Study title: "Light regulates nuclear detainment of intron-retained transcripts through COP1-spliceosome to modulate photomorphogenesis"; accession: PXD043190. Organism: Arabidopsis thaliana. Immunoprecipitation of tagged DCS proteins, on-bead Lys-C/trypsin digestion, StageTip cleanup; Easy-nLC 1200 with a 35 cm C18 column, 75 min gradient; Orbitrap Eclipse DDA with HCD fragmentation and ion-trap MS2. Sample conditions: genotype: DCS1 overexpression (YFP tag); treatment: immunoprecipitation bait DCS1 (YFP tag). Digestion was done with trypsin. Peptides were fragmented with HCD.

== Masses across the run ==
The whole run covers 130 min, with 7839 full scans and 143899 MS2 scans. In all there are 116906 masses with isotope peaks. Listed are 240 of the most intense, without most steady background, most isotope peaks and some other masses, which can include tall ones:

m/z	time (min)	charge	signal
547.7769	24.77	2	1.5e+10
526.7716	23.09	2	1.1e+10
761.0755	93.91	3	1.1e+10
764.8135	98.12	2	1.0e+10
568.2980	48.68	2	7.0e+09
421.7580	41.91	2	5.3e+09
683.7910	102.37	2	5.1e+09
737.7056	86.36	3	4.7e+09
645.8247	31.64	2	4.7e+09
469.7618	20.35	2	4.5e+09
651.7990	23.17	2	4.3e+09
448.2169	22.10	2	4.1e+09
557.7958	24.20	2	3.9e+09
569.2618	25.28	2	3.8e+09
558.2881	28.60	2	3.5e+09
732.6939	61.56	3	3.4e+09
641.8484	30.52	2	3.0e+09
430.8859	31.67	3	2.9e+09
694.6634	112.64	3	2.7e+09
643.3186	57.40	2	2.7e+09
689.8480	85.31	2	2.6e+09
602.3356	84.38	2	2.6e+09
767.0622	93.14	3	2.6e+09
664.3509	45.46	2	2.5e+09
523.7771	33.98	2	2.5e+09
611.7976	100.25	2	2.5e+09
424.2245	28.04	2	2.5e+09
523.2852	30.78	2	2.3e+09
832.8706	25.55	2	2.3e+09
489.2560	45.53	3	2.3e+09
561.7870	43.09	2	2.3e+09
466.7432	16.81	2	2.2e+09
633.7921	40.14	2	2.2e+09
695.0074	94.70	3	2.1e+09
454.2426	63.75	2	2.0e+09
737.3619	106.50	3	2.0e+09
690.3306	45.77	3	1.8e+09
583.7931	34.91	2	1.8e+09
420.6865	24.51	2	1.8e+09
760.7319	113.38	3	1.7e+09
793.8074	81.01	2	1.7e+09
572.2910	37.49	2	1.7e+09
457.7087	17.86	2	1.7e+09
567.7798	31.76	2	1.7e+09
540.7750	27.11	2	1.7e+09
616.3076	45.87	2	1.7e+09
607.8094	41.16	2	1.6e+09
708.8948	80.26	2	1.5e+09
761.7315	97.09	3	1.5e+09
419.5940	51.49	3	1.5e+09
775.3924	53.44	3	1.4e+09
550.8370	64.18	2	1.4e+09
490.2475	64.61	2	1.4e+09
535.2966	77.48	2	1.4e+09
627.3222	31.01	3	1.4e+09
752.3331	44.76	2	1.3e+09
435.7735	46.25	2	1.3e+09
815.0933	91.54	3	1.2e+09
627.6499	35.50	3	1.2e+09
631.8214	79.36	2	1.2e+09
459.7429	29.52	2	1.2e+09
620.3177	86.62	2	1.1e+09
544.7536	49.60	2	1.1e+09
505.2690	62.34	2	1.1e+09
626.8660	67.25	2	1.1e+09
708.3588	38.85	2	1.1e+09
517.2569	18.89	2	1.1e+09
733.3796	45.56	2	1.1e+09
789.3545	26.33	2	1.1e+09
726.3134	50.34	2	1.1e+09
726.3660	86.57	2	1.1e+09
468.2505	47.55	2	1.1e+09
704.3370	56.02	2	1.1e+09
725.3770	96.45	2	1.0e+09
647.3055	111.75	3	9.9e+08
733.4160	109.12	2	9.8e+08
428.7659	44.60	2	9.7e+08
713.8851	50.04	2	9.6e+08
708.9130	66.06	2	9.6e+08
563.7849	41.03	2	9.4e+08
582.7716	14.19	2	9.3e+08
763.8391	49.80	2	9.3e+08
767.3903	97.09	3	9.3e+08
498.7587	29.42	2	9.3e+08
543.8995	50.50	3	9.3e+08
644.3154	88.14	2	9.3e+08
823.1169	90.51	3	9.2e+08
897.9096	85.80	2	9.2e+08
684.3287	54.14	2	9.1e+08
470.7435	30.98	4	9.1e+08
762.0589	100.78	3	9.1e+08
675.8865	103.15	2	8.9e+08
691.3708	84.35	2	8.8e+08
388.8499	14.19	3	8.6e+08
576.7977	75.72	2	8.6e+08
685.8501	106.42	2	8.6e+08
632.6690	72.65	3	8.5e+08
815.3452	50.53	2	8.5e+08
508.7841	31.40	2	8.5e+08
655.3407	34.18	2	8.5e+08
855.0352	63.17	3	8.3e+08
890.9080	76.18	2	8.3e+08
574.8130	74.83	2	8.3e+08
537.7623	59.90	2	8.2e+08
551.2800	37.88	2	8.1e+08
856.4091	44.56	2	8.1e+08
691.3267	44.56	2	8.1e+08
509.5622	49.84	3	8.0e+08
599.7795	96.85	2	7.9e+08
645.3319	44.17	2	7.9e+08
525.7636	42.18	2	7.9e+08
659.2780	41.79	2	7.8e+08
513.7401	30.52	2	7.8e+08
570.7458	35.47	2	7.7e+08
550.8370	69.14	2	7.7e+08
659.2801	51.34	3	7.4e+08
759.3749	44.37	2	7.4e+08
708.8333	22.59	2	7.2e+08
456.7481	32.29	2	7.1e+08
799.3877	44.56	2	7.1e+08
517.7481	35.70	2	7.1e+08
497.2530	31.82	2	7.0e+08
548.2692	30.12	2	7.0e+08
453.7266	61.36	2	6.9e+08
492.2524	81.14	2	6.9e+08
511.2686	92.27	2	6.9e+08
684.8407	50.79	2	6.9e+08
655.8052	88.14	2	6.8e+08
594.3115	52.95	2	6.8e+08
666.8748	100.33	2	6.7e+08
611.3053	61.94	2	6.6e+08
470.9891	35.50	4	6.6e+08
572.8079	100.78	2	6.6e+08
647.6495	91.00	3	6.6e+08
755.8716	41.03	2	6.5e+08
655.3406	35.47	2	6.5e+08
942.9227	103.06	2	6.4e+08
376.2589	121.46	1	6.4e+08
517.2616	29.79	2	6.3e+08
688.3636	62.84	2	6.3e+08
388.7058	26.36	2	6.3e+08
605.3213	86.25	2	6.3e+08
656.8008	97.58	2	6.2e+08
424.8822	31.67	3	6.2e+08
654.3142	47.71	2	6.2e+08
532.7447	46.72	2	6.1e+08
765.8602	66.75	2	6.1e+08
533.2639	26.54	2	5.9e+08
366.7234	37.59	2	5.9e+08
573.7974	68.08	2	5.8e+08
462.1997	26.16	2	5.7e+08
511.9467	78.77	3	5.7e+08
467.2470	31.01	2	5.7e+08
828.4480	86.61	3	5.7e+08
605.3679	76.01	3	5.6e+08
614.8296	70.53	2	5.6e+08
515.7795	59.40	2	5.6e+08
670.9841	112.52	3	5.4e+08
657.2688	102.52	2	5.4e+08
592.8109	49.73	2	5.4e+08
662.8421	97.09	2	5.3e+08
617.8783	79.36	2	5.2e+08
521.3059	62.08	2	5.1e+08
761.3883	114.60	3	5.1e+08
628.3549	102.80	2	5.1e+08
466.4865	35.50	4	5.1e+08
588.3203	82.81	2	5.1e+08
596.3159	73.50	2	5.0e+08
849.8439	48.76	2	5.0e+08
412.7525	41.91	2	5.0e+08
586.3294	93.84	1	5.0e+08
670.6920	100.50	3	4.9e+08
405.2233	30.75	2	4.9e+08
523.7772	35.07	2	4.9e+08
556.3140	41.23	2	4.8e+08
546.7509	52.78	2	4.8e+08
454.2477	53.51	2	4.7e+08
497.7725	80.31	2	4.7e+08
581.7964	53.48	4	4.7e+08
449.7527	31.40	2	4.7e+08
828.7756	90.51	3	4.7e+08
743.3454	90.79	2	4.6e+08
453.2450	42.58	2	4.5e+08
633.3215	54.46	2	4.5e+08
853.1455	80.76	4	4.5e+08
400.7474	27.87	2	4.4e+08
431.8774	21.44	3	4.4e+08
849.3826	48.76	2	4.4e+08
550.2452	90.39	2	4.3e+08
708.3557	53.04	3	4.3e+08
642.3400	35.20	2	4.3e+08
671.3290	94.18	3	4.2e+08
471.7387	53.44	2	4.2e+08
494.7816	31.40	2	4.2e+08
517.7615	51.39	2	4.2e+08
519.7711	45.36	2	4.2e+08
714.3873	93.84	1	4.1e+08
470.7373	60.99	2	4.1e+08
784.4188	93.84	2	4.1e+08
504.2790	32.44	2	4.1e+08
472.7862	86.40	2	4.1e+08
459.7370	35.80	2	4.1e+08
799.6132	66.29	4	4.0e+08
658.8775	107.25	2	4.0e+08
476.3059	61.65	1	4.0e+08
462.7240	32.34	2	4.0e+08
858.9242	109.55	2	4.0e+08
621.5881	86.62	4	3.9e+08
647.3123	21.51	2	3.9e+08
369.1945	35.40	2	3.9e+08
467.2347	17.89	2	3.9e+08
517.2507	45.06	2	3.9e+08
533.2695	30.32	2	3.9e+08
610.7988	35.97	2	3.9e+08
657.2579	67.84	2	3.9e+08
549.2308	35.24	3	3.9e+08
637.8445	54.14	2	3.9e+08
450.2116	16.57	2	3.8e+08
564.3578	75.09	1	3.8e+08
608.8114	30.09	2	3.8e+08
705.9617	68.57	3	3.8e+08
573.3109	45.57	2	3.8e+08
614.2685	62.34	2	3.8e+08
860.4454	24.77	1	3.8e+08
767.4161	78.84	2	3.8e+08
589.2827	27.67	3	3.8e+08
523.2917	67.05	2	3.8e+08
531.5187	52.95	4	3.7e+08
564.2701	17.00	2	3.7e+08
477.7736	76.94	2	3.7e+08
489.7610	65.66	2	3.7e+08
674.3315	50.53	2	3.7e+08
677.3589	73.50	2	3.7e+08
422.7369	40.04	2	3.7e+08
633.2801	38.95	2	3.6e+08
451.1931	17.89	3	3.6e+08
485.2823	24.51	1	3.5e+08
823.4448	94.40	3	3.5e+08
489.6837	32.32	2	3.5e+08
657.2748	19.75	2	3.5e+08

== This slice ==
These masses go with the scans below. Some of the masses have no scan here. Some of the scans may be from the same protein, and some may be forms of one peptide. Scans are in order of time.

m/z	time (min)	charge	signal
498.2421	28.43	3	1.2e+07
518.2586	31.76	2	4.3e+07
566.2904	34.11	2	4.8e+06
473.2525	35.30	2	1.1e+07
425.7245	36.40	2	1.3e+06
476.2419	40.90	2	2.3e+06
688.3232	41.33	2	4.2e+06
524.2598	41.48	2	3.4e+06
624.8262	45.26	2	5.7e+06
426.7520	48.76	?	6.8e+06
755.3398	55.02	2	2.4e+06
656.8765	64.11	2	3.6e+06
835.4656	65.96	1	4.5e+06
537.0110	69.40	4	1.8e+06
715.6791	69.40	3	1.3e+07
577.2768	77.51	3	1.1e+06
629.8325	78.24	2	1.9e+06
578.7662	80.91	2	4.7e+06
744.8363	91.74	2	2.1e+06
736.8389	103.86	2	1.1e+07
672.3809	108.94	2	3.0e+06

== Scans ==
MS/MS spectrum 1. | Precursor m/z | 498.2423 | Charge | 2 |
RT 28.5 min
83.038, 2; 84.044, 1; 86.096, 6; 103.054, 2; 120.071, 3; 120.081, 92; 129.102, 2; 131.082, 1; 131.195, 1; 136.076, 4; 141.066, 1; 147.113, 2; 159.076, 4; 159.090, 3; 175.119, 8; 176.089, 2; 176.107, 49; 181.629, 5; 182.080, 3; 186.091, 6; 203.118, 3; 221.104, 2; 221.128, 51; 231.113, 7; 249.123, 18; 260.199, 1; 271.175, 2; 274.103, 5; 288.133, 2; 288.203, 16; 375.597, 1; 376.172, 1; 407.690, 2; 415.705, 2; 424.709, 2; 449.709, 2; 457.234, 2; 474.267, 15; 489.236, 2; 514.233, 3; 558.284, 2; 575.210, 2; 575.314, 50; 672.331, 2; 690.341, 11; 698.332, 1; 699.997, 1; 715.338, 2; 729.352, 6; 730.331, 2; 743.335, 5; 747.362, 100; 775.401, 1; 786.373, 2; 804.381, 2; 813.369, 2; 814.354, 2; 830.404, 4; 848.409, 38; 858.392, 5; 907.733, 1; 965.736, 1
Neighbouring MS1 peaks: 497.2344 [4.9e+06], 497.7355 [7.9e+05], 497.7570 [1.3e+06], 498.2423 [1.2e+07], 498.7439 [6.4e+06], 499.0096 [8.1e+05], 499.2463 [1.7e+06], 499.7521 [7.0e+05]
Peak identities: 747.362 = y7; 120.081 = F immonium; 221.128 = a2; 575.314 = y5; 848.409 = y8; 249.123 = b2; 288.203 = y2; 474.267 = y4; 690.341 = y6; 175.119 = y1; 231.113 = b2-H2O; 86.096 = L/I immonium; 729.352 = y7-H2O; 274.103 = internal-TGD; 830.404 = y8-H2O; 159.076 = internal-TG; 288.133 = b3-H2O; 424.709 = y8(2+); 558.284 = y5-NH3; 730.331 = y7-NH3; 489.236 = precursor-H2O(2+); 415.705 = y8-H2O(2+); 271.175 = y2-NH3; 672.331 = y6-H2O; 141.066 = internal-TG-H2O; 131.082 = internal-TG-CO; 84.044 = E-H2O immonium
Peptide call: FTGDTGEIR (high, 99%)

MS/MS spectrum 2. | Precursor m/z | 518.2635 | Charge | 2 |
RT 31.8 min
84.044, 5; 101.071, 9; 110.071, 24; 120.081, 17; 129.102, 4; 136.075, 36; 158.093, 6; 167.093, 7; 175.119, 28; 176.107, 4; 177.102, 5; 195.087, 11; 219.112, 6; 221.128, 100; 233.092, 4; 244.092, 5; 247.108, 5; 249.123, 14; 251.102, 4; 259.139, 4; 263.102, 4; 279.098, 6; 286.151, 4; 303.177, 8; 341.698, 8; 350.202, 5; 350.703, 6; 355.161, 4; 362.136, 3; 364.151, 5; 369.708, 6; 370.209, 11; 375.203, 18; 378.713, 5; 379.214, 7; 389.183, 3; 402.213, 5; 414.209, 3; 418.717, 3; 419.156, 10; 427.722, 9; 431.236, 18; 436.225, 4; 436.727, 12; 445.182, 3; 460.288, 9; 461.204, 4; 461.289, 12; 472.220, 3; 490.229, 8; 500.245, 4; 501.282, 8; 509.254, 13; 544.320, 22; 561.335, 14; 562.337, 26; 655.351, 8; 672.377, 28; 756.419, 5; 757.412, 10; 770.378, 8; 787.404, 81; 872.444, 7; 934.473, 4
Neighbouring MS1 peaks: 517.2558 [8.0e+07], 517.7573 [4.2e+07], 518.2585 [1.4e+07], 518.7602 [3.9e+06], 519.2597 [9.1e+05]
Peak identities: 221.128 = a2; 787.404 = y6; 175.119 = y1; 672.377 = y5; 544.320 = y4; 431.236 = y3; 120.081 = F immonium; 249.123 = b2; 509.254 = precursor-H2O(2+); 370.209 = internal-QLQ; 101.071 = Q immonium; 655.351 = y5-NH3; 303.177 = y2; 770.378 = y6-NH3; 158.093 = y1-NH3; 244.092 = internal-DQ; 364.151 = b3; 84.044 = Q-NH3 immonium; 934.473 = y7; 263.102 = internal-FD; 286.151 = y2-NH3; 414.209 = y3-NH3
Peptide call: TFDQLQQR (high, 99%)

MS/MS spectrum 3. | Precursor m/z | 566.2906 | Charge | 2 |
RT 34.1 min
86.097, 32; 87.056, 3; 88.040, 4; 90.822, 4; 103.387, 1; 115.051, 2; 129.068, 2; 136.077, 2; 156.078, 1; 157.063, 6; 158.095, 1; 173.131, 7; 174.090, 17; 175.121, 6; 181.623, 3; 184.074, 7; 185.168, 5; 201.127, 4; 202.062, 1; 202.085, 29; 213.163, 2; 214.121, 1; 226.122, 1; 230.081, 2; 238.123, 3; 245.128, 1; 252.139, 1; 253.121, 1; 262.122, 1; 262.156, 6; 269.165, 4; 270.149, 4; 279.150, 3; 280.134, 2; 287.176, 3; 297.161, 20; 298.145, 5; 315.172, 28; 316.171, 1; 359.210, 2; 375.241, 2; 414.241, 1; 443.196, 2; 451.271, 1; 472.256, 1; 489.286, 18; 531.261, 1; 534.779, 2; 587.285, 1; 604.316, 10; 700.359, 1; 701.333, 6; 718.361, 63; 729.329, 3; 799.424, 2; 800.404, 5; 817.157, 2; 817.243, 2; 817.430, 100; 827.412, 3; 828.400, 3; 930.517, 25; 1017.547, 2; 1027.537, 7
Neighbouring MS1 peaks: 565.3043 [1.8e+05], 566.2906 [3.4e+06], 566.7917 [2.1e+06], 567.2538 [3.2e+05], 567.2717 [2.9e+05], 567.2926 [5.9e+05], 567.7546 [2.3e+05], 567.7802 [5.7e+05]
Peak identities: 817.430 = y7; 718.361 = y6; 86.097 = L/I immonium; 202.085 = b2; 315.172 = b3; 930.517 = y8; 297.161 = b3-H2O; 489.286 = y4; 174.090 = a2; 604.316 = y5; 184.074 = b2-H2O; 173.131 = internal-SI-CO; 175.121 = y1; 701.333 = y6-NH3; 262.156 = y2; 298.145 = b3-NH3; 800.404 = y7-NH3; 185.168 = internal-IV-CO; 88.040 = D immonium; 201.127 = internal-SI; 287.176 = a3; 87.056 = a1; 375.241 = y3; 230.081 = internal-ND; 799.424 = y7-H2O; 1017.547 = y9; 213.163 = internal-IV; 443.196 = internal-VNDN; 472.256 = y4-NH3; 158.095 = y1-NH3; 414.241 = b4; 245.128 = y2-NH3; 587.285 = y5-NH3; 214.121 = internal-VN
Peptide call: NSIVNDNISR (high, 99%)

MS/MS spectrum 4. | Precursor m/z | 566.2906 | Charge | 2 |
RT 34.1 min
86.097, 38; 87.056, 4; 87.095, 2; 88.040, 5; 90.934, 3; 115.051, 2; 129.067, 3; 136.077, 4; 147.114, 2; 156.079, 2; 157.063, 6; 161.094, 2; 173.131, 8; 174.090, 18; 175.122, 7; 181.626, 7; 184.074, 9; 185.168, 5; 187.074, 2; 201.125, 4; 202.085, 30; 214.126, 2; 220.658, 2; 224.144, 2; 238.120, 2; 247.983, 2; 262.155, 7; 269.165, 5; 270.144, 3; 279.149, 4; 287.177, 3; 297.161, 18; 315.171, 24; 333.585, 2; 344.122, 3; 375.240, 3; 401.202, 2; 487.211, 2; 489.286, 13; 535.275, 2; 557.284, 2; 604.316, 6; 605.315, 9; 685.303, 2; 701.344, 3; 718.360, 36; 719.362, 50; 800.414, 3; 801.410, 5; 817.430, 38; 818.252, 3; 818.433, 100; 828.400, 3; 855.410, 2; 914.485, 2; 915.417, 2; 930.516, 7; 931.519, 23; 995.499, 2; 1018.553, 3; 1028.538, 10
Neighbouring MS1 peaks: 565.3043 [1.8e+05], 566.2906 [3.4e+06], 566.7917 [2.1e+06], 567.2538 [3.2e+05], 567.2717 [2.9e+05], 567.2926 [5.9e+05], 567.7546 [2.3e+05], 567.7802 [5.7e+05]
Same precursor as scan 3 and at about the same time. Recurring here: that scan's y1, y2, y3, y4, y5, y6, y7 and y8.
Peak identities: 86.097 = L/I immonium; 817.430 = y7; 718.360 = y6; 202.085 = b2; 315.171 = b3; 297.161 = b3-H2O; 174.090 = a2; 489.286 = y4; 184.074 = b2-H2O; 173.131 = internal-SI-CO; 175.122 = y1; 262.155 = y2; 930.516 = y8; 604.316 = y5; 88.040 = D immonium; 87.056 = a1; 201.125 = internal-SI; 287.177 = a3; 375.240 = y3
Peptide call: NSIVNDNISR (high, 99%)

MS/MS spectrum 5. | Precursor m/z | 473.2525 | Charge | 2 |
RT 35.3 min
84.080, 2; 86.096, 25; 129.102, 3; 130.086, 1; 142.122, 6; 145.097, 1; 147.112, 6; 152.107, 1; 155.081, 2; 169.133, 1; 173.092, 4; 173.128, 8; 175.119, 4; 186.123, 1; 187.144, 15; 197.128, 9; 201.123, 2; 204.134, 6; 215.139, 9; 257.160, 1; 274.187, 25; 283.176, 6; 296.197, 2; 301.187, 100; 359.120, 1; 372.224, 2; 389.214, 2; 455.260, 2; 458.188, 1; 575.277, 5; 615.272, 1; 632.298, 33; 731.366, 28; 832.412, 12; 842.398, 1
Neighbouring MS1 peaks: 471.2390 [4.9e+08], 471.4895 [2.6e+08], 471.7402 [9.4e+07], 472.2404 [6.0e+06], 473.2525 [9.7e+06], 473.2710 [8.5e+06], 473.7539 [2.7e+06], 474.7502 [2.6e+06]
Peak identities: 632.298 = y6; 731.366 = y7; 274.187 = y2; 86.096 = L/I immonium; 187.144 = a2; 832.412 = y8; 197.128 = b2-H2O; 215.139 = b2; 173.128 = internal-TV-CO; 575.277 = y5; 175.119 = y1; 201.123 = internal-TV; 296.197 = b3-H2O; 389.214 = y3; 359.120 = internal-GGED; 257.160 = y2-NH3; 615.272 = y6-NH3
Peptide call: ITVGGEDVR (high, 99%)

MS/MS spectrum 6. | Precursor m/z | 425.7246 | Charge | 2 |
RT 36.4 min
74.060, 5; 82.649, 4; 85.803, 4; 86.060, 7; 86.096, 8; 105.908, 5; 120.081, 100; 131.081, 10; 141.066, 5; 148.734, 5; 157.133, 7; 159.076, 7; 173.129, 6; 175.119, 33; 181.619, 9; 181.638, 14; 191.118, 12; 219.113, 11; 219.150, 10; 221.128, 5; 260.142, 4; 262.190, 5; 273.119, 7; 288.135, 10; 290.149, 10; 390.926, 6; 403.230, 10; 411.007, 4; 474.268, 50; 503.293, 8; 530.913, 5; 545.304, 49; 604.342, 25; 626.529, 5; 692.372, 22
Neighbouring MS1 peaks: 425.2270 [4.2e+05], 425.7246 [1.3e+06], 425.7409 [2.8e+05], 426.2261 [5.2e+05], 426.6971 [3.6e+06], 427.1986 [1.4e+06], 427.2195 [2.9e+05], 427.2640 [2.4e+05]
Peak identities: 120.081 = F immonium; 474.268 = y4; 545.304 = y5; 175.119 = y1; 692.372 = y6; 191.118 = internal-FA-CO; 219.113 = internal-FA; 403.230 = y3; 288.135 = b3-H2O; 290.149 = y2; 131.081 = a2; 86.096 = L/I immonium; 273.119 = y2-NH3; 159.076 = b2; 74.060 = T immonium; 141.066 = b2-H2O
Peptide call: GTFAAIDR (high, 99%)

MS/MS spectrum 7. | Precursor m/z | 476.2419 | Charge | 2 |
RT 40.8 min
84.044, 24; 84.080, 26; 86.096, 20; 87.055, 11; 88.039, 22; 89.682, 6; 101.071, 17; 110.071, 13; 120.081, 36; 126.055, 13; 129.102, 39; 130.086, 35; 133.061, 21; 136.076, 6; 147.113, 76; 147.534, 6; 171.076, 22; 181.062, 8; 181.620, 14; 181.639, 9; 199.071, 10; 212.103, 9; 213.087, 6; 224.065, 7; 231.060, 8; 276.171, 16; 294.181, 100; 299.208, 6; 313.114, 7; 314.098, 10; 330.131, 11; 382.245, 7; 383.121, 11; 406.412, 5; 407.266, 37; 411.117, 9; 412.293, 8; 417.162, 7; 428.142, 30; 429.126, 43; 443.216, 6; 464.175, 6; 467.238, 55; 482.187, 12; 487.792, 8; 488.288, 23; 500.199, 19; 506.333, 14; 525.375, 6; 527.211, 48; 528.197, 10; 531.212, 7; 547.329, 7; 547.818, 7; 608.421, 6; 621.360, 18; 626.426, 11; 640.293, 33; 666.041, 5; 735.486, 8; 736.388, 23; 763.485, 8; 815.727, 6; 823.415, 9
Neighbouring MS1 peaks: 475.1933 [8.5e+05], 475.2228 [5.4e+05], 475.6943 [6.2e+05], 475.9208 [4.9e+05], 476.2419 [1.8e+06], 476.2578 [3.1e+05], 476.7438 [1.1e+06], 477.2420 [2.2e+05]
Peak identities: 294.181 = y2; 147.113 = y1; 467.238 = precursor-H2O(2+); 527.211 = b5-H2O; 429.126 = b4-NH3; 129.102 = y1-H2O; 407.266 = y3; 120.081 = F immonium; 130.086 = y1-NH3; 640.293 = b6-H2O; 428.142 = b4-H2O; 84.080 = K-NH3 immonium; 84.044 = Q-NH3 immonium; 736.388 = y6; 88.039 = D immonium; 86.096 = L/I immonium; 621.360 = y5; 101.071 = a1; 276.171 = y2-H2O; 506.333 = y4; 330.131 = internal-DDV; 314.098 = b3-NH3; 199.071 = b2-NH3; 528.197 = b5-NH3; 823.415 = y7; 231.060 = internal-DD; 417.162 = internal-SDDV; 313.114 = b3-H2O; 443.216 = internal-DDVI
Peptide call: QSDDVIFK (high, 99%)

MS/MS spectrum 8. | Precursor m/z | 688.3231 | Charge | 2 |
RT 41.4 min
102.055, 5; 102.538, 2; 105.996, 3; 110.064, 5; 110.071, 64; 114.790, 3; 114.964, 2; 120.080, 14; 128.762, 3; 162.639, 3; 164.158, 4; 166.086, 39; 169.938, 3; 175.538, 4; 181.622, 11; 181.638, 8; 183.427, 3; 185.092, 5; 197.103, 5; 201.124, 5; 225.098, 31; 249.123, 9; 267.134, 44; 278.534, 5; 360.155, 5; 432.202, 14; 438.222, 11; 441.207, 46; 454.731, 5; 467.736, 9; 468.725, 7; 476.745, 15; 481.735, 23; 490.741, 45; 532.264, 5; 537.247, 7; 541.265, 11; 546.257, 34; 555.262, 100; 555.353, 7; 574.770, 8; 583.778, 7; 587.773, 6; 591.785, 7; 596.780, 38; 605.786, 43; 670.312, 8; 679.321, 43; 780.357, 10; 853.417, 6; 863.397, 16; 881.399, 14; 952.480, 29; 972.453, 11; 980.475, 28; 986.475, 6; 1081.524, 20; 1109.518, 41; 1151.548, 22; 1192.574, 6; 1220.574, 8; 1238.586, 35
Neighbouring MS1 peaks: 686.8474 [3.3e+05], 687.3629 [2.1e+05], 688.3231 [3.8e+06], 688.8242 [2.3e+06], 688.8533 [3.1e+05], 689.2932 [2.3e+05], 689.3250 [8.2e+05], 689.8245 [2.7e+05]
Peak identities: 555.262 = b11(2+); 110.071 = H immonium; 441.207 = b9(2+); 490.741 = b10(2+); 267.134 = y2; 679.321 = precursor-H2O(2+); 605.786 = b12(2+); 1109.518 = b11; 166.086 = y1; 596.780 = b12-H2O(2+); 1238.586 = y12; 546.257 = b11-H2O(2+); 225.098 = b2; 952.480 = a10; 980.475 = b10; 481.735 = b10-H2O(2+); 1151.548 = y11; 1081.524 = a11; 863.397 = b9-H2O; 881.399 = b9; 120.080 = F immonium; 432.202 = b9-H2O(2+); 438.222 = b4; 780.357 = b8; 249.123 = y2-H2O; 1220.574 = y12-H2O; 197.103 = a2; 201.124 = internal-TV; 102.055 = E immonium
Peptide call: HSGRPGGMTVETF (high, 99%)

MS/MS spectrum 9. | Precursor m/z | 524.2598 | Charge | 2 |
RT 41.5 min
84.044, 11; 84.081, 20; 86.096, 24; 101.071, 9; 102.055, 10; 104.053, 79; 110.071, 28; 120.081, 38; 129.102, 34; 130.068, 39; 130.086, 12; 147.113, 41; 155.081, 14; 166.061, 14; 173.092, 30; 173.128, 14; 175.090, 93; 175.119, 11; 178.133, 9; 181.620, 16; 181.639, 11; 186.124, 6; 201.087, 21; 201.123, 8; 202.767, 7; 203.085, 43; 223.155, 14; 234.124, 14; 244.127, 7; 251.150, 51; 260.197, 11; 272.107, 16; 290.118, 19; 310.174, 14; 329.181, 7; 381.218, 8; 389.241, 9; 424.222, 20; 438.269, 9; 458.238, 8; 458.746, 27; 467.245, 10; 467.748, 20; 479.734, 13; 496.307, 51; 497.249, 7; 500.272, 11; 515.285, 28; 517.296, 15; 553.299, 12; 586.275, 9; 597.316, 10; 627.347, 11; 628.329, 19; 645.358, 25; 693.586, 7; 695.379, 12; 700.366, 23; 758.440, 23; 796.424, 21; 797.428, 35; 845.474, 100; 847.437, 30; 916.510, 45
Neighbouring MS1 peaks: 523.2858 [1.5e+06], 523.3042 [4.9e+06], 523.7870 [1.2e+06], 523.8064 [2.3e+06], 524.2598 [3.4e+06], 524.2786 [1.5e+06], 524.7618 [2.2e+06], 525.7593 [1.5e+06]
Peak identities: 147.113 = y1; 120.081 = F immonium; 129.102 = y1-H2O; 847.437 = y6; 173.092 = a2; 700.366 = y5; 201.087 = b2; 84.081 = K-NH3 immonium; 424.222 = y6(2+); 310.174 = y2; 479.734 = y7-H2O(2+); 130.086 = y1-NH3; 553.299 = y4; 84.044 = E-H2O immonium; 102.055 = E immonium; 438.269 = y3
Peptide call: AEFFDKYK (high, 99%)

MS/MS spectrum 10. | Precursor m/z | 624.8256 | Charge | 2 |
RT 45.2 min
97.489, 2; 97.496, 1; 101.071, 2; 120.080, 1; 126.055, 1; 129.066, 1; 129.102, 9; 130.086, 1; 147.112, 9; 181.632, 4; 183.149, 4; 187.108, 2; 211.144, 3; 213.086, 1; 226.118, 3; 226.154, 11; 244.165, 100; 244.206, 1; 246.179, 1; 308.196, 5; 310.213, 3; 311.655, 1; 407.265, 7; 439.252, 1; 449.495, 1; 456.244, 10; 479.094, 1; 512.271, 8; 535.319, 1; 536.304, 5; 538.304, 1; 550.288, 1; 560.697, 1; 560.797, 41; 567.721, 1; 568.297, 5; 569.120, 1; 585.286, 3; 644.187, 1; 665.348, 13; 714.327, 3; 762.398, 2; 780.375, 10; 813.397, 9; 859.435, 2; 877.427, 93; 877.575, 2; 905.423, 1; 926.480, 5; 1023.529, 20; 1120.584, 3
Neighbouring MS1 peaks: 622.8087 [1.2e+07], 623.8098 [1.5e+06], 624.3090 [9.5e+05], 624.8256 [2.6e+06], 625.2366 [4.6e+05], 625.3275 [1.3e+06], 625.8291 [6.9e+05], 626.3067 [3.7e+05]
Peak identities: 244.165 = y2; 560.797 = y10(2+); 1023.529 = y9; 665.348 = internal-PPIVEE; 226.154 = y2-H2O; 456.244 = y4; 813.397 = y7; 147.112 = y1; 129.102 = y1-H2O; 512.271 = y9(2+); 407.265 = internal-PPIV; 308.196 = internal-PPI; 926.480 = y8; 568.297 = internal-PIVEE; 536.304 = internal-PPIVE; 183.149 = internal-PI-CO; 1120.584 = y10; 714.327 = y6; 226.118 = b3; 211.144 = internal-PI; 585.286 = y5; 310.213 = internal-PIV; 101.071 = a2; 130.086 = y1-NH3; 213.086 = internal-PD; 439.252 = internal-PIVE; 129.066 = b2; 535.319 = b6
Peptide call: GAPPIVEEPDPK (high, 99%)

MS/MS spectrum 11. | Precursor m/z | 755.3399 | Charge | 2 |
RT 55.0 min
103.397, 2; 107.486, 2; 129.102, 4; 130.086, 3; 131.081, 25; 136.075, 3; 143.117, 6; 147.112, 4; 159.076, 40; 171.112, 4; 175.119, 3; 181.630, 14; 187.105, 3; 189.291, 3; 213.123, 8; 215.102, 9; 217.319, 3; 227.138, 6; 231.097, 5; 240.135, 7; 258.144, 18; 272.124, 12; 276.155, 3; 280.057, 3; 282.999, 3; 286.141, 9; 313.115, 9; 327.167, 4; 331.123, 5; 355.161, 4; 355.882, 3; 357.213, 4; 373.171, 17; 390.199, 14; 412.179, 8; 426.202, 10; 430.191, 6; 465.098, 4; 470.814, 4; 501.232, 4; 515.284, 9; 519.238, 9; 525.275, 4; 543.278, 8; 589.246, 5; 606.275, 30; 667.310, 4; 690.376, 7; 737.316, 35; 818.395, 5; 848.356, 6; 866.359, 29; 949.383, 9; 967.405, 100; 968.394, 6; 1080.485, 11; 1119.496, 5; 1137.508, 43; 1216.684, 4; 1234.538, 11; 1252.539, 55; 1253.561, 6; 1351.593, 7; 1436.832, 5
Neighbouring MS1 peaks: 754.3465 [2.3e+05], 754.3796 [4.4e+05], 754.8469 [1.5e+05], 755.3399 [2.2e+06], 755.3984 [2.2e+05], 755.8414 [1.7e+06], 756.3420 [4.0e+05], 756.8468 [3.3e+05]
Peak identities: 967.405 = y8; 1252.539 = y11; 1137.508 = y10; 159.076 = b2; 737.316 = y6; 606.275 = y5; 866.359 = y7; 131.081 = a2; 258.144 = b3; 373.171 = b4; 390.199 = y3; 272.124 = internal-VDG; 1234.538 = b12; 1080.485 = y9; 313.115 = internal-SEN-H2O; 515.284 = a6; 215.102 = internal-VD; 286.141 = internal-AVD; 519.238 = y4; 949.383 = y8-H2O; 412.179 = b5-H2O; 543.278 = b6; 240.135 = b3-H2O; 1351.593 = y12; 430.191 = b5; 143.117 = internal-AV-CO; 848.356 = y7-H2O; 331.123 = internal-SEN; 589.246 = y5-NH3; 231.097 = internal-TE; 1119.496 = y10-H2O; 501.232 = y4-H2O; 525.275 = b6-H2O; 355.161 = b4-H2O; 129.102 = y1-H2O; 667.310 = y12-H2O(2+); 171.112 = internal-AV; 147.112 = y1; 130.086 = y1-NH3; 276.155 = y2
Peptide call: SAVDGLTEMSENEK (high, 99%)

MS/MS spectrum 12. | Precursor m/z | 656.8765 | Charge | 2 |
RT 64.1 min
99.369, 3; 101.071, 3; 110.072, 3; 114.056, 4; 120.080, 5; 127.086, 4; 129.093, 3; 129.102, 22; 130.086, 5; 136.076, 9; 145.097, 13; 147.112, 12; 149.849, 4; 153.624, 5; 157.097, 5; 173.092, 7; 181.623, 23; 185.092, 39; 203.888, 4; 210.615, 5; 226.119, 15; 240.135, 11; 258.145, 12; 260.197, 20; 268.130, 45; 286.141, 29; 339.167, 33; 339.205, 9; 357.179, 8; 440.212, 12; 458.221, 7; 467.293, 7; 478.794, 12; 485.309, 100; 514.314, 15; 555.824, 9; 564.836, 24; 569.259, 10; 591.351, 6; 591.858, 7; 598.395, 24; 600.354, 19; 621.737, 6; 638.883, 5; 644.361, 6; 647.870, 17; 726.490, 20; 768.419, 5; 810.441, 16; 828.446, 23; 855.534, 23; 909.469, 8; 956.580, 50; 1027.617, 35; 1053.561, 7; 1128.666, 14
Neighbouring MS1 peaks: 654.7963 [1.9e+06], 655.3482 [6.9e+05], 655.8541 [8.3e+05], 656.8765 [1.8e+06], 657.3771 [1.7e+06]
Peak identities: 485.309 = y4; 956.580 = y8; 268.130 = b3-H2O; 185.092 = b2; 1027.617 = y9; 339.167 = b4-H2O; 286.141 = b3; 564.836 = y10(2+); 598.395 = y5; 828.446 = b8; 855.534 = y7; 129.102 = y1-H2O; 726.490 = y6; 260.197 = y2; 600.354 = y11(2+); 647.870 = precursor-H2O(2+); 810.441 = b8-H2O; 514.314 = y9(2+); 226.119 = internal-PQ; 1128.666 = y10; 145.097 = internal-AT-CO; 147.112 = y1; 478.794 = y8(2+); 258.145 = a3; 440.212 = b5-H2O; 569.259 = b6-H2O; 339.205 = internal-LPQ; 357.179 = b4; 591.858 = y11-H2O(2+) 13C; 173.092 = internal-AT; 458.221 = b5; 1053.561 = b10; 591.351 = y11-H2O(2+); 130.086 = y1-NH3; 157.097 = a2; 114.056 = b1; 101.071 = Q immonium
Peptide call: (ac)-AATATEKLPQLK (high, 99%)

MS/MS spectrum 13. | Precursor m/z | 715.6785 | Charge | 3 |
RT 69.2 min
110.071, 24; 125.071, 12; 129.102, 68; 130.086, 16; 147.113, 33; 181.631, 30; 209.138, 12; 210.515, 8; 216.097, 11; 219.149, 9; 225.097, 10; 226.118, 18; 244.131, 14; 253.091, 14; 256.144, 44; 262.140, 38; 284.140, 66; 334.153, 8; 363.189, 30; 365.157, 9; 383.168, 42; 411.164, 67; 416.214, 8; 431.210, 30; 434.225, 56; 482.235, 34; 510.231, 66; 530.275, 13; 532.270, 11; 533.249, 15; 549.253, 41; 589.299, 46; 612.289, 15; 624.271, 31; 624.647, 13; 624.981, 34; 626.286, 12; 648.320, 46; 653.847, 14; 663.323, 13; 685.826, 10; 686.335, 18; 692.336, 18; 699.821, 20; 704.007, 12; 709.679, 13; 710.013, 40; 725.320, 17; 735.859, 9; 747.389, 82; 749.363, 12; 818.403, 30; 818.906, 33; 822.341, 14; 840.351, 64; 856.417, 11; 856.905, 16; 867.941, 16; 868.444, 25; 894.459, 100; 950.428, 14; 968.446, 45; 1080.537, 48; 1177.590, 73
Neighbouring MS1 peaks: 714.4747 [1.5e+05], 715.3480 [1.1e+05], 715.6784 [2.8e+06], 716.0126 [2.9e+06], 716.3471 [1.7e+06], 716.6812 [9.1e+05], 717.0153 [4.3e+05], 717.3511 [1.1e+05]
Peak identities: 894.459 = y8; 747.389 = y7; 1177.590 = y10; 129.102 = y1-H2O; 411.164 = b4; 510.231 = b5; 284.140 = internal-PW; 840.351 = b8; 434.225 = y4; 1080.537 = y9; 589.299 = y10(2+); 648.320 = y6; 968.446 = b9; 256.144 = internal-PW-CO; 383.168 = a4; 549.253 = y5; 710.013 = precursor-NH3(3+); 262.140 = y2; 482.235 = a5; 818.906 = y14(2+) 13C; 147.113 = y1; 624.271 = b6; 363.189 = y3; 818.403 = y14(2+); 431.210 = internal-PWF; 868.444 = y15(2+) 13C; 110.071 = H immonium; 699.821 = b12(2+); 725.320 = b7; 130.086 = y1-NH3; 867.941 = y15(2+); 533.249 = b10(2+); 253.091 = internal-DH; 244.131 = y2-H2O; 822.341 = b8-H2O; 950.428 = b9-H2O; 530.275 = internal-PWFV; 709.679 = precursor-H2O(3+); 624.647 = y16(3+); 749.363 = b13(2+); 626.286 = b11(2+); 216.097 = internal-NT; 856.417 = b15(2+); 225.097 = internal-DH-CO; 416.214 = y4-H2O; 334.153 = internal-WF
Peptide call: ASDHVNTDKPWFVVDATDK (high, 99%)

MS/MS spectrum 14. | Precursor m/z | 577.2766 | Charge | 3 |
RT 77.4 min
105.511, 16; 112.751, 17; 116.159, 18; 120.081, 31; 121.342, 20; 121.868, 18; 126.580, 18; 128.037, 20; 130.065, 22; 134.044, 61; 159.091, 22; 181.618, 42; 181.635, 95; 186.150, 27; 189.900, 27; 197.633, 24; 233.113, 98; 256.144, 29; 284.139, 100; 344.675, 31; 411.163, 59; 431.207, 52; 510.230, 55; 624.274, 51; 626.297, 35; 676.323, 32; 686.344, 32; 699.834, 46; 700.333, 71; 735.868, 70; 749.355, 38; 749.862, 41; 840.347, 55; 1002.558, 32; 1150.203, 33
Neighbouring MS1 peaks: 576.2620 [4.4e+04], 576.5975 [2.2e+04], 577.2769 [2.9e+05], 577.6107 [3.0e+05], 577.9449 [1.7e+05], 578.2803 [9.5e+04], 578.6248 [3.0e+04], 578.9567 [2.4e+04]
Compared with scan 13, this peptide measures about 415.21 Da lighter. Recurring here: that scan's b4, b5, b6, b8, b11(2+), b12(2+) and b13(2+). Shifted by that mass: that scan's y5 to 134.044 (y1 here), y6 to 233.113 (y2 here).
Peak identities: 233.113 = y2; 700.333 = b12(2+) 13C; 134.044 = y1; 411.163 = b4; 840.347 = b8; 510.230 = b5; 431.207 = internal-PWF; 624.274 = b6; 699.834 = b12(2+); 749.862 = b13(2+) 13C; 749.355 = b13(2+); 626.297 = b11(2+); 120.081 = F immonium; 159.091 = W immonium
Peptide call: ASDHVNTDKPWFVVD (high, 99%)

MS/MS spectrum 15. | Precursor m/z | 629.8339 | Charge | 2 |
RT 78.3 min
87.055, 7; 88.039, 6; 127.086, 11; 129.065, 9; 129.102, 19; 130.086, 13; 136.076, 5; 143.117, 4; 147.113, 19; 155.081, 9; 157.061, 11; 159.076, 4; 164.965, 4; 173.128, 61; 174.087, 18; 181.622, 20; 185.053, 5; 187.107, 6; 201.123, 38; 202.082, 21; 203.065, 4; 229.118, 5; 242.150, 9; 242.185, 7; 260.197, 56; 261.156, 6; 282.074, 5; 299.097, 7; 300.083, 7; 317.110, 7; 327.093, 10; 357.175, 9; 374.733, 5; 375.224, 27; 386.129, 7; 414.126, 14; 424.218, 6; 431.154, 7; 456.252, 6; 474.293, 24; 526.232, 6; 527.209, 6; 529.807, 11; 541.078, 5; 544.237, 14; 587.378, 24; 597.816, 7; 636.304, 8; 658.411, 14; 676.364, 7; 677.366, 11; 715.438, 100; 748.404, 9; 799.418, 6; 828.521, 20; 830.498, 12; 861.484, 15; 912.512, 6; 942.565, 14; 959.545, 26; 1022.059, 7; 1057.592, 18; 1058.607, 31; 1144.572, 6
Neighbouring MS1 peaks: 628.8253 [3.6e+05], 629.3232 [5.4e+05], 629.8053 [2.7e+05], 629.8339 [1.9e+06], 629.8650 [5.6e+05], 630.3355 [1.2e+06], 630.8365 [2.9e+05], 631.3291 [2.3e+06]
Peak identities: 715.438 = y7; 260.197 = y2; 201.123 = internal-DL-CO; 375.224 = y3; 587.378 = y5; 474.293 = y4; 202.082 = b2; 828.521 = y8; 129.102 = y1-H2O; 147.113 = y1; 174.087 = a2; 1057.592 = y10; 658.411 = y6; 414.126 = b4-NH3; 544.237 = b5; 942.565 = y9; 130.086 = y1-NH3; 242.150 = internal-LGA; 129.065 = internal-GA; 299.097 = b3-H2O; 317.110 = b3; 87.055 = a1; 242.185 = y2-H2O; 300.083 = b3-NH3; 431.154 = b4; 527.209 = b5-NH3; 88.039 = D immonium; 229.118 = internal-DL; 185.053 = b2-NH3; 203.065 = internal-SD
Peptide call: NSDNLGAIVDLK (high, 99%)

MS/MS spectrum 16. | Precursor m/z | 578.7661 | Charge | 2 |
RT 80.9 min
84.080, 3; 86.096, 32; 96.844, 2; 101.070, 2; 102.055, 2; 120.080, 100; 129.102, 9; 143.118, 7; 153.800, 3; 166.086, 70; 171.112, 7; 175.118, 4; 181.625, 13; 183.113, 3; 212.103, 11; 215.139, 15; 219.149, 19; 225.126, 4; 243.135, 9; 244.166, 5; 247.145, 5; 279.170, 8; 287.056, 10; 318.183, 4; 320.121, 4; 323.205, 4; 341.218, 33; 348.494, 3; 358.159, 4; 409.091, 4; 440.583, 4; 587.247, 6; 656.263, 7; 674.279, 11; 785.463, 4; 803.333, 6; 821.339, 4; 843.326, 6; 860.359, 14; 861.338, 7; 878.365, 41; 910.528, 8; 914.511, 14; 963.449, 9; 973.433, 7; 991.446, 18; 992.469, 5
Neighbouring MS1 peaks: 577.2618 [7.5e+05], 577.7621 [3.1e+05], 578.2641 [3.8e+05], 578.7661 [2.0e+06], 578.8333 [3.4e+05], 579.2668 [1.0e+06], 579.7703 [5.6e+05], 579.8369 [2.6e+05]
Peak identities: 120.080 = F immonium; 166.086 = y1; 878.365 = b9; 86.096 = L/I immonium; 991.446 = b10; 860.359 = b9-H2O; 674.279 = b7; 963.449 = a10; 279.170 = y2; 143.118 = internal-GL-CO; 973.433 = b10-H2O; 861.338 = b9-NH3; 171.112 = internal-GL; 656.263 = b7-H2O; 587.247 = b6; 803.333 = b8-H2O; 821.339 = b8; 318.183 = y3-H2O; 84.080 = K-NH3 immonium
Peptide call: KDDGNGSFGLF (high, 99%)

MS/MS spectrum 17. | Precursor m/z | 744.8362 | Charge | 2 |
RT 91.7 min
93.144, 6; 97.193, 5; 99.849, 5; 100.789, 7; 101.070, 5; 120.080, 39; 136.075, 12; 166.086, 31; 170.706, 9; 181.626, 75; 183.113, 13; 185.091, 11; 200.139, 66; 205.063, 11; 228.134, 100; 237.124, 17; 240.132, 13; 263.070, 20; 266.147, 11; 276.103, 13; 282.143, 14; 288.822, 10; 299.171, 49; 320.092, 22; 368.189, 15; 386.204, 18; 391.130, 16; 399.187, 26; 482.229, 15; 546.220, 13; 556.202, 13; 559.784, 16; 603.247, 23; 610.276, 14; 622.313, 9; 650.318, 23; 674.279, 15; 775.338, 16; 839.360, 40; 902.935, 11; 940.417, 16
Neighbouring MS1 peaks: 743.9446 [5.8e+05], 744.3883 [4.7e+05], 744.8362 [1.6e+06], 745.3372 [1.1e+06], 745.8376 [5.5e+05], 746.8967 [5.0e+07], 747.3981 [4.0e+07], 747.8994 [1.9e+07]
Peak identities: 228.134 = b2; 200.139 = a2; 299.171 = b3; 839.360 = y8; 120.080 = F immonium; 166.086 = y1; 399.187 = internal-PSVD; 650.318 = b6; 603.247 = internal-PSVDM(ox)G; 320.092 = internal-DM(ox)G; 263.070 = internal-DM(ox); 386.204 = b4; 237.124 = y2; 391.130 = internal-DM(ox)GA; 940.417 = y9; 368.189 = b4-H2O; 282.143 = b3-NH3; 276.103 = internal-M(ox)GA; 546.220 = internal-PSVDM(ox); 556.202 = y5; 136.075 = Y immonium; 205.063 = internal-M(ox)G; 185.091 = internal-PS
Peptide call: NLASYTPSVDM(ox)GAF (high, 99%)

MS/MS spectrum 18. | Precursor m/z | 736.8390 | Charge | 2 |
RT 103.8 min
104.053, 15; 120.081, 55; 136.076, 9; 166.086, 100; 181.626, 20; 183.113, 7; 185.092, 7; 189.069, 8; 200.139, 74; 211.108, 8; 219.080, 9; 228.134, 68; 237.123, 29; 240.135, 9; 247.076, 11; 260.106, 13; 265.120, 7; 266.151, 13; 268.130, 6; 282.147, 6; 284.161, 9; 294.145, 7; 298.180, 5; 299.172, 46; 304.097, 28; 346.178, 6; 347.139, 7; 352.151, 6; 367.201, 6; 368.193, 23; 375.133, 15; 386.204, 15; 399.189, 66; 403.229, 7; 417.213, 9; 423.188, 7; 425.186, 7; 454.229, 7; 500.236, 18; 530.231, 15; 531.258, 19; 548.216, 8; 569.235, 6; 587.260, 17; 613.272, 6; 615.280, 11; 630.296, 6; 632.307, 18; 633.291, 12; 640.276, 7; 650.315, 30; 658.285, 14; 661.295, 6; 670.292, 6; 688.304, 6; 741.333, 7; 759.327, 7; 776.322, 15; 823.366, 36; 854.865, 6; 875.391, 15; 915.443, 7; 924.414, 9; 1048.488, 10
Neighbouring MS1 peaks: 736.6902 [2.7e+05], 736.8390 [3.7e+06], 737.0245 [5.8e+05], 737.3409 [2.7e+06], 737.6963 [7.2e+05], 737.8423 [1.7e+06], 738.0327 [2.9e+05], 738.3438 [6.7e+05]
Relative to scan 17, this peptide measures about 15.99 Da lighter. Recurring here: that scan's b2, b3, b4, b6, y1 and y2. Shifted by that mass: scan 17's y8 to 823.366, y9 to 924.414.
Peak identities: 166.086 = y1; 200.139 = a2; 228.134 = b2; 399.189 = internal-PSVD; 120.081 = F immonium; 299.172 = b3; 823.366 = y8; 650.315 = b6; 237.123 = y2; 304.097 = internal-DMG; 368.193 = b4-H2O; 531.258 = b5-H2O; 632.307 = b6-H2O; 104.053 = M immonium; 375.133 = internal-DMGA; 530.231 = internal-PSVDM; 386.204 = b4; 266.151 = internal-PSV-H2O; 260.106 = internal-MGA; 633.291 = b6-NH3; 247.076 = internal-DM; 1048.488 = b10; 136.076 = Y immonium; 219.080 = internal-DM-CO; 284.161 = internal-PSV; 924.414 = y9; 211.108 = b2-NH3; 189.069 = internal-MG; 294.145 = y3; 185.092 = internal-PS; 265.120 = internal-YT; 423.188 = internal-ASYT; 425.186 = y4; 282.147 = b3-NH3; 352.151 = internal-SYT
Peptide call: NLASYTPSVDMGAF (high, 99%)

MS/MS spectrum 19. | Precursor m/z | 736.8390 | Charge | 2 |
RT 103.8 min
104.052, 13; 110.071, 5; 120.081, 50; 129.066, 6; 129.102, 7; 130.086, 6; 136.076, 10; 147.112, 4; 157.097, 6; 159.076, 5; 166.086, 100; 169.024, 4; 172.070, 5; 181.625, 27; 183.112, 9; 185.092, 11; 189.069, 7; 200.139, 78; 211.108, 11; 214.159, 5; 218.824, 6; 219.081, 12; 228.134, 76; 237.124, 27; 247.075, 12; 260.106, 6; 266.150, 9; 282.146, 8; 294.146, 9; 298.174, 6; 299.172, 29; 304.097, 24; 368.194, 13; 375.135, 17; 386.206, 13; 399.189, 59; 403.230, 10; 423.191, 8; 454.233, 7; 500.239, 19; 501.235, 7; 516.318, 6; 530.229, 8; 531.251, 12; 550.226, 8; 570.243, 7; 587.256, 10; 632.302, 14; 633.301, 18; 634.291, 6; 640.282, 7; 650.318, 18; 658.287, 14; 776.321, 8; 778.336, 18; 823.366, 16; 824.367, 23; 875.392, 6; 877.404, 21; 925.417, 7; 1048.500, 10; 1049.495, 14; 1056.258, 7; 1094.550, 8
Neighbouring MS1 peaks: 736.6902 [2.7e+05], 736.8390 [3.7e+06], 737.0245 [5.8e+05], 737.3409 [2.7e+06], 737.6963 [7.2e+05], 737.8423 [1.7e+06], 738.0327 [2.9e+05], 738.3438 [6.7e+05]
The same precursor as scan 18 and at about the same time. The peaks in common include that scan's b3, b4, b6, b10, y1, y2, y3 and y8.
Peak identities: 166.086 = y1; 200.139 = a2; 228.134 = b2; 399.189 = internal-PSVD; 120.081 = F immonium; 299.172 = b3; 237.124 = y2; 304.097 = internal-DMG; 650.318 = b6; 375.135 = internal-DMGA; 823.366 = y8; 632.302 = b6-H2O; 368.194 = b4-H2O; 386.206 = b4; 104.052 = M immonium; 531.251 = b5-H2O; 219.081 = internal-DM-CO; 247.075 = internal-DM; 211.108 = b2-NH3; 185.092 = internal-PS; 1048.500 = b10; 136.076 = Y immonium; 294.146 = y3; 423.191 = internal-ASYT; 530.229 = internal-PSVDM; 282.146 = b3-NH3; 189.069 = internal-MG; 260.106 = internal-MGA; 129.066 = internal-GA; 157.097 = internal-PS-CO; 159.076 = internal-AS
Peptide call: NLASYTPSVDMGAF (high, 99%)

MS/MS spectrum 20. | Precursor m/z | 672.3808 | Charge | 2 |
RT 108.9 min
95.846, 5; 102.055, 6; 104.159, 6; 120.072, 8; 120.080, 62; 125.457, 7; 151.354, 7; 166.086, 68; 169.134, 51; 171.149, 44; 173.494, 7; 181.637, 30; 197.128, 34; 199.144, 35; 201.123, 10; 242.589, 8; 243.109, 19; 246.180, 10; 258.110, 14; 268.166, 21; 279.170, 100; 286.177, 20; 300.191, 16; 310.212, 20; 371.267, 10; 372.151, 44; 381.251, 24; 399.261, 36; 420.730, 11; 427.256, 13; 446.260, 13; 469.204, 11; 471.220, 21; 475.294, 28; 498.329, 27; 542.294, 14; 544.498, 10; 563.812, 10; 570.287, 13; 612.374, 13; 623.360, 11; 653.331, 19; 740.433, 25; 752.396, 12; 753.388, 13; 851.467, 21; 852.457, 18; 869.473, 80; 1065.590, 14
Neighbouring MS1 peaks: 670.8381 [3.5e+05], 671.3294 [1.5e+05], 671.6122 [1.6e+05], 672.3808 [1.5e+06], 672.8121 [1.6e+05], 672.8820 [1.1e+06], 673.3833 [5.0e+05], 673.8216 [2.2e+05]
Peak identities: 279.170 = y2; 869.473 = b8; 166.086 = y1; 120.080 = F immonium; 169.134 = internal-PV-CO; 372.151 = internal-NQE; 171.149 = a2; 399.261 = b4; 199.144 = b2; 197.128 = internal-PV; 475.294 = y4; 498.329 = b5; 740.433 = b7; 381.251 = b4-H2O; 471.220 = internal-VNQE; 851.467 = b8-H2O; 268.166 = b3-H2O; 286.177 = b3; 310.212 = internal-PVL; 243.109 = internal-NQ; 300.191 = internal-VSI; 258.110 = internal-QE; 1065.590 = b10; 612.374 = b6; 469.204 = internal-NQEP; 371.267 = a4; 201.123 = internal-SI; 102.055 = E immonium
Peptide call: VVSIVNQEPVLF (high, 99%)

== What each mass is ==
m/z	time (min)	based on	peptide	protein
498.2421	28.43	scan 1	FTGDTGEIR	RuvB-like helicase (A0A178UA55)
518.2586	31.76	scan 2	TFDQLQQR	RPL13
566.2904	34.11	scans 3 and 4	NSIVNDNISR	ABCB28
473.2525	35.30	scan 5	ITVGGEDVR	ABCB28
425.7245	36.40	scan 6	GTFAAIDR	ABCB28
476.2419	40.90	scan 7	QSDDVIFK	AMY3
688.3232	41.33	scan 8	HSGRPGGMTVETF	RPL13
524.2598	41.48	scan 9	AEFFDKYK	ABCB28
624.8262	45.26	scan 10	GAPPIVEEPDPK	ABCB28
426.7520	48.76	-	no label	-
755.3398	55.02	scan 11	SAVDGLTEMSENEK	UGP1
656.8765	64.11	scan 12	(ac)-AATATEKLPQLK	UGP1
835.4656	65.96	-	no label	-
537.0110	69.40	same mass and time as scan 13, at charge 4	ASDHVNTDKPWFVVDATDK	RPL13
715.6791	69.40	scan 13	ASDHVNTDKPWFVVDATDK	RPL13
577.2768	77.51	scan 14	ASDHVNTDKPWFVVD	RPL13
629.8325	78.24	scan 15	NSDNLGAIVDLK	UGP1
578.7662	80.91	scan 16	KDDGNGSFGLF	AMY3
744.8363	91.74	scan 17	NLASYTPSVDM(ox)GAF	RPL13
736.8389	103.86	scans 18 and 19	NLASYTPSVDMGAF	RPL13
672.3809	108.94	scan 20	VVSIVNQEPVLF	ABCB28

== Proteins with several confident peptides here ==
- Scans 2, 8, 13, 14, 17, 18 and 19: 5 peptides of Large ribosomal subunit protein uL13c (RPL13, Q9SYL9). These scans cover residues 95-113, 130-143 and 167-185 of its 241 residues.
- Scans 3, 4, 5, 6, 9, 10 and 20: 6 peptides of ABC transporter B family member 28 (ABCB28, Q8LPQ6). These scans cover residues 68-79, 194-201, 217-226, 393-400, 529-537 and 547-558 of its 714 residues.
- Scans 7 and 16: 2 peptides of Alpha-amylase 3, chloroplastic (AMY3, Q94A41). These scans cover residues 78-85 and 343-353 of its 887 residues.
- Scans 11, 12 and 15: 3 peptides of UTP--glucose-1-phosphate uridylyltransferase 1 (UGP1, P57751). These scans cover residues 2-27 and 221-232 of its 470 residues.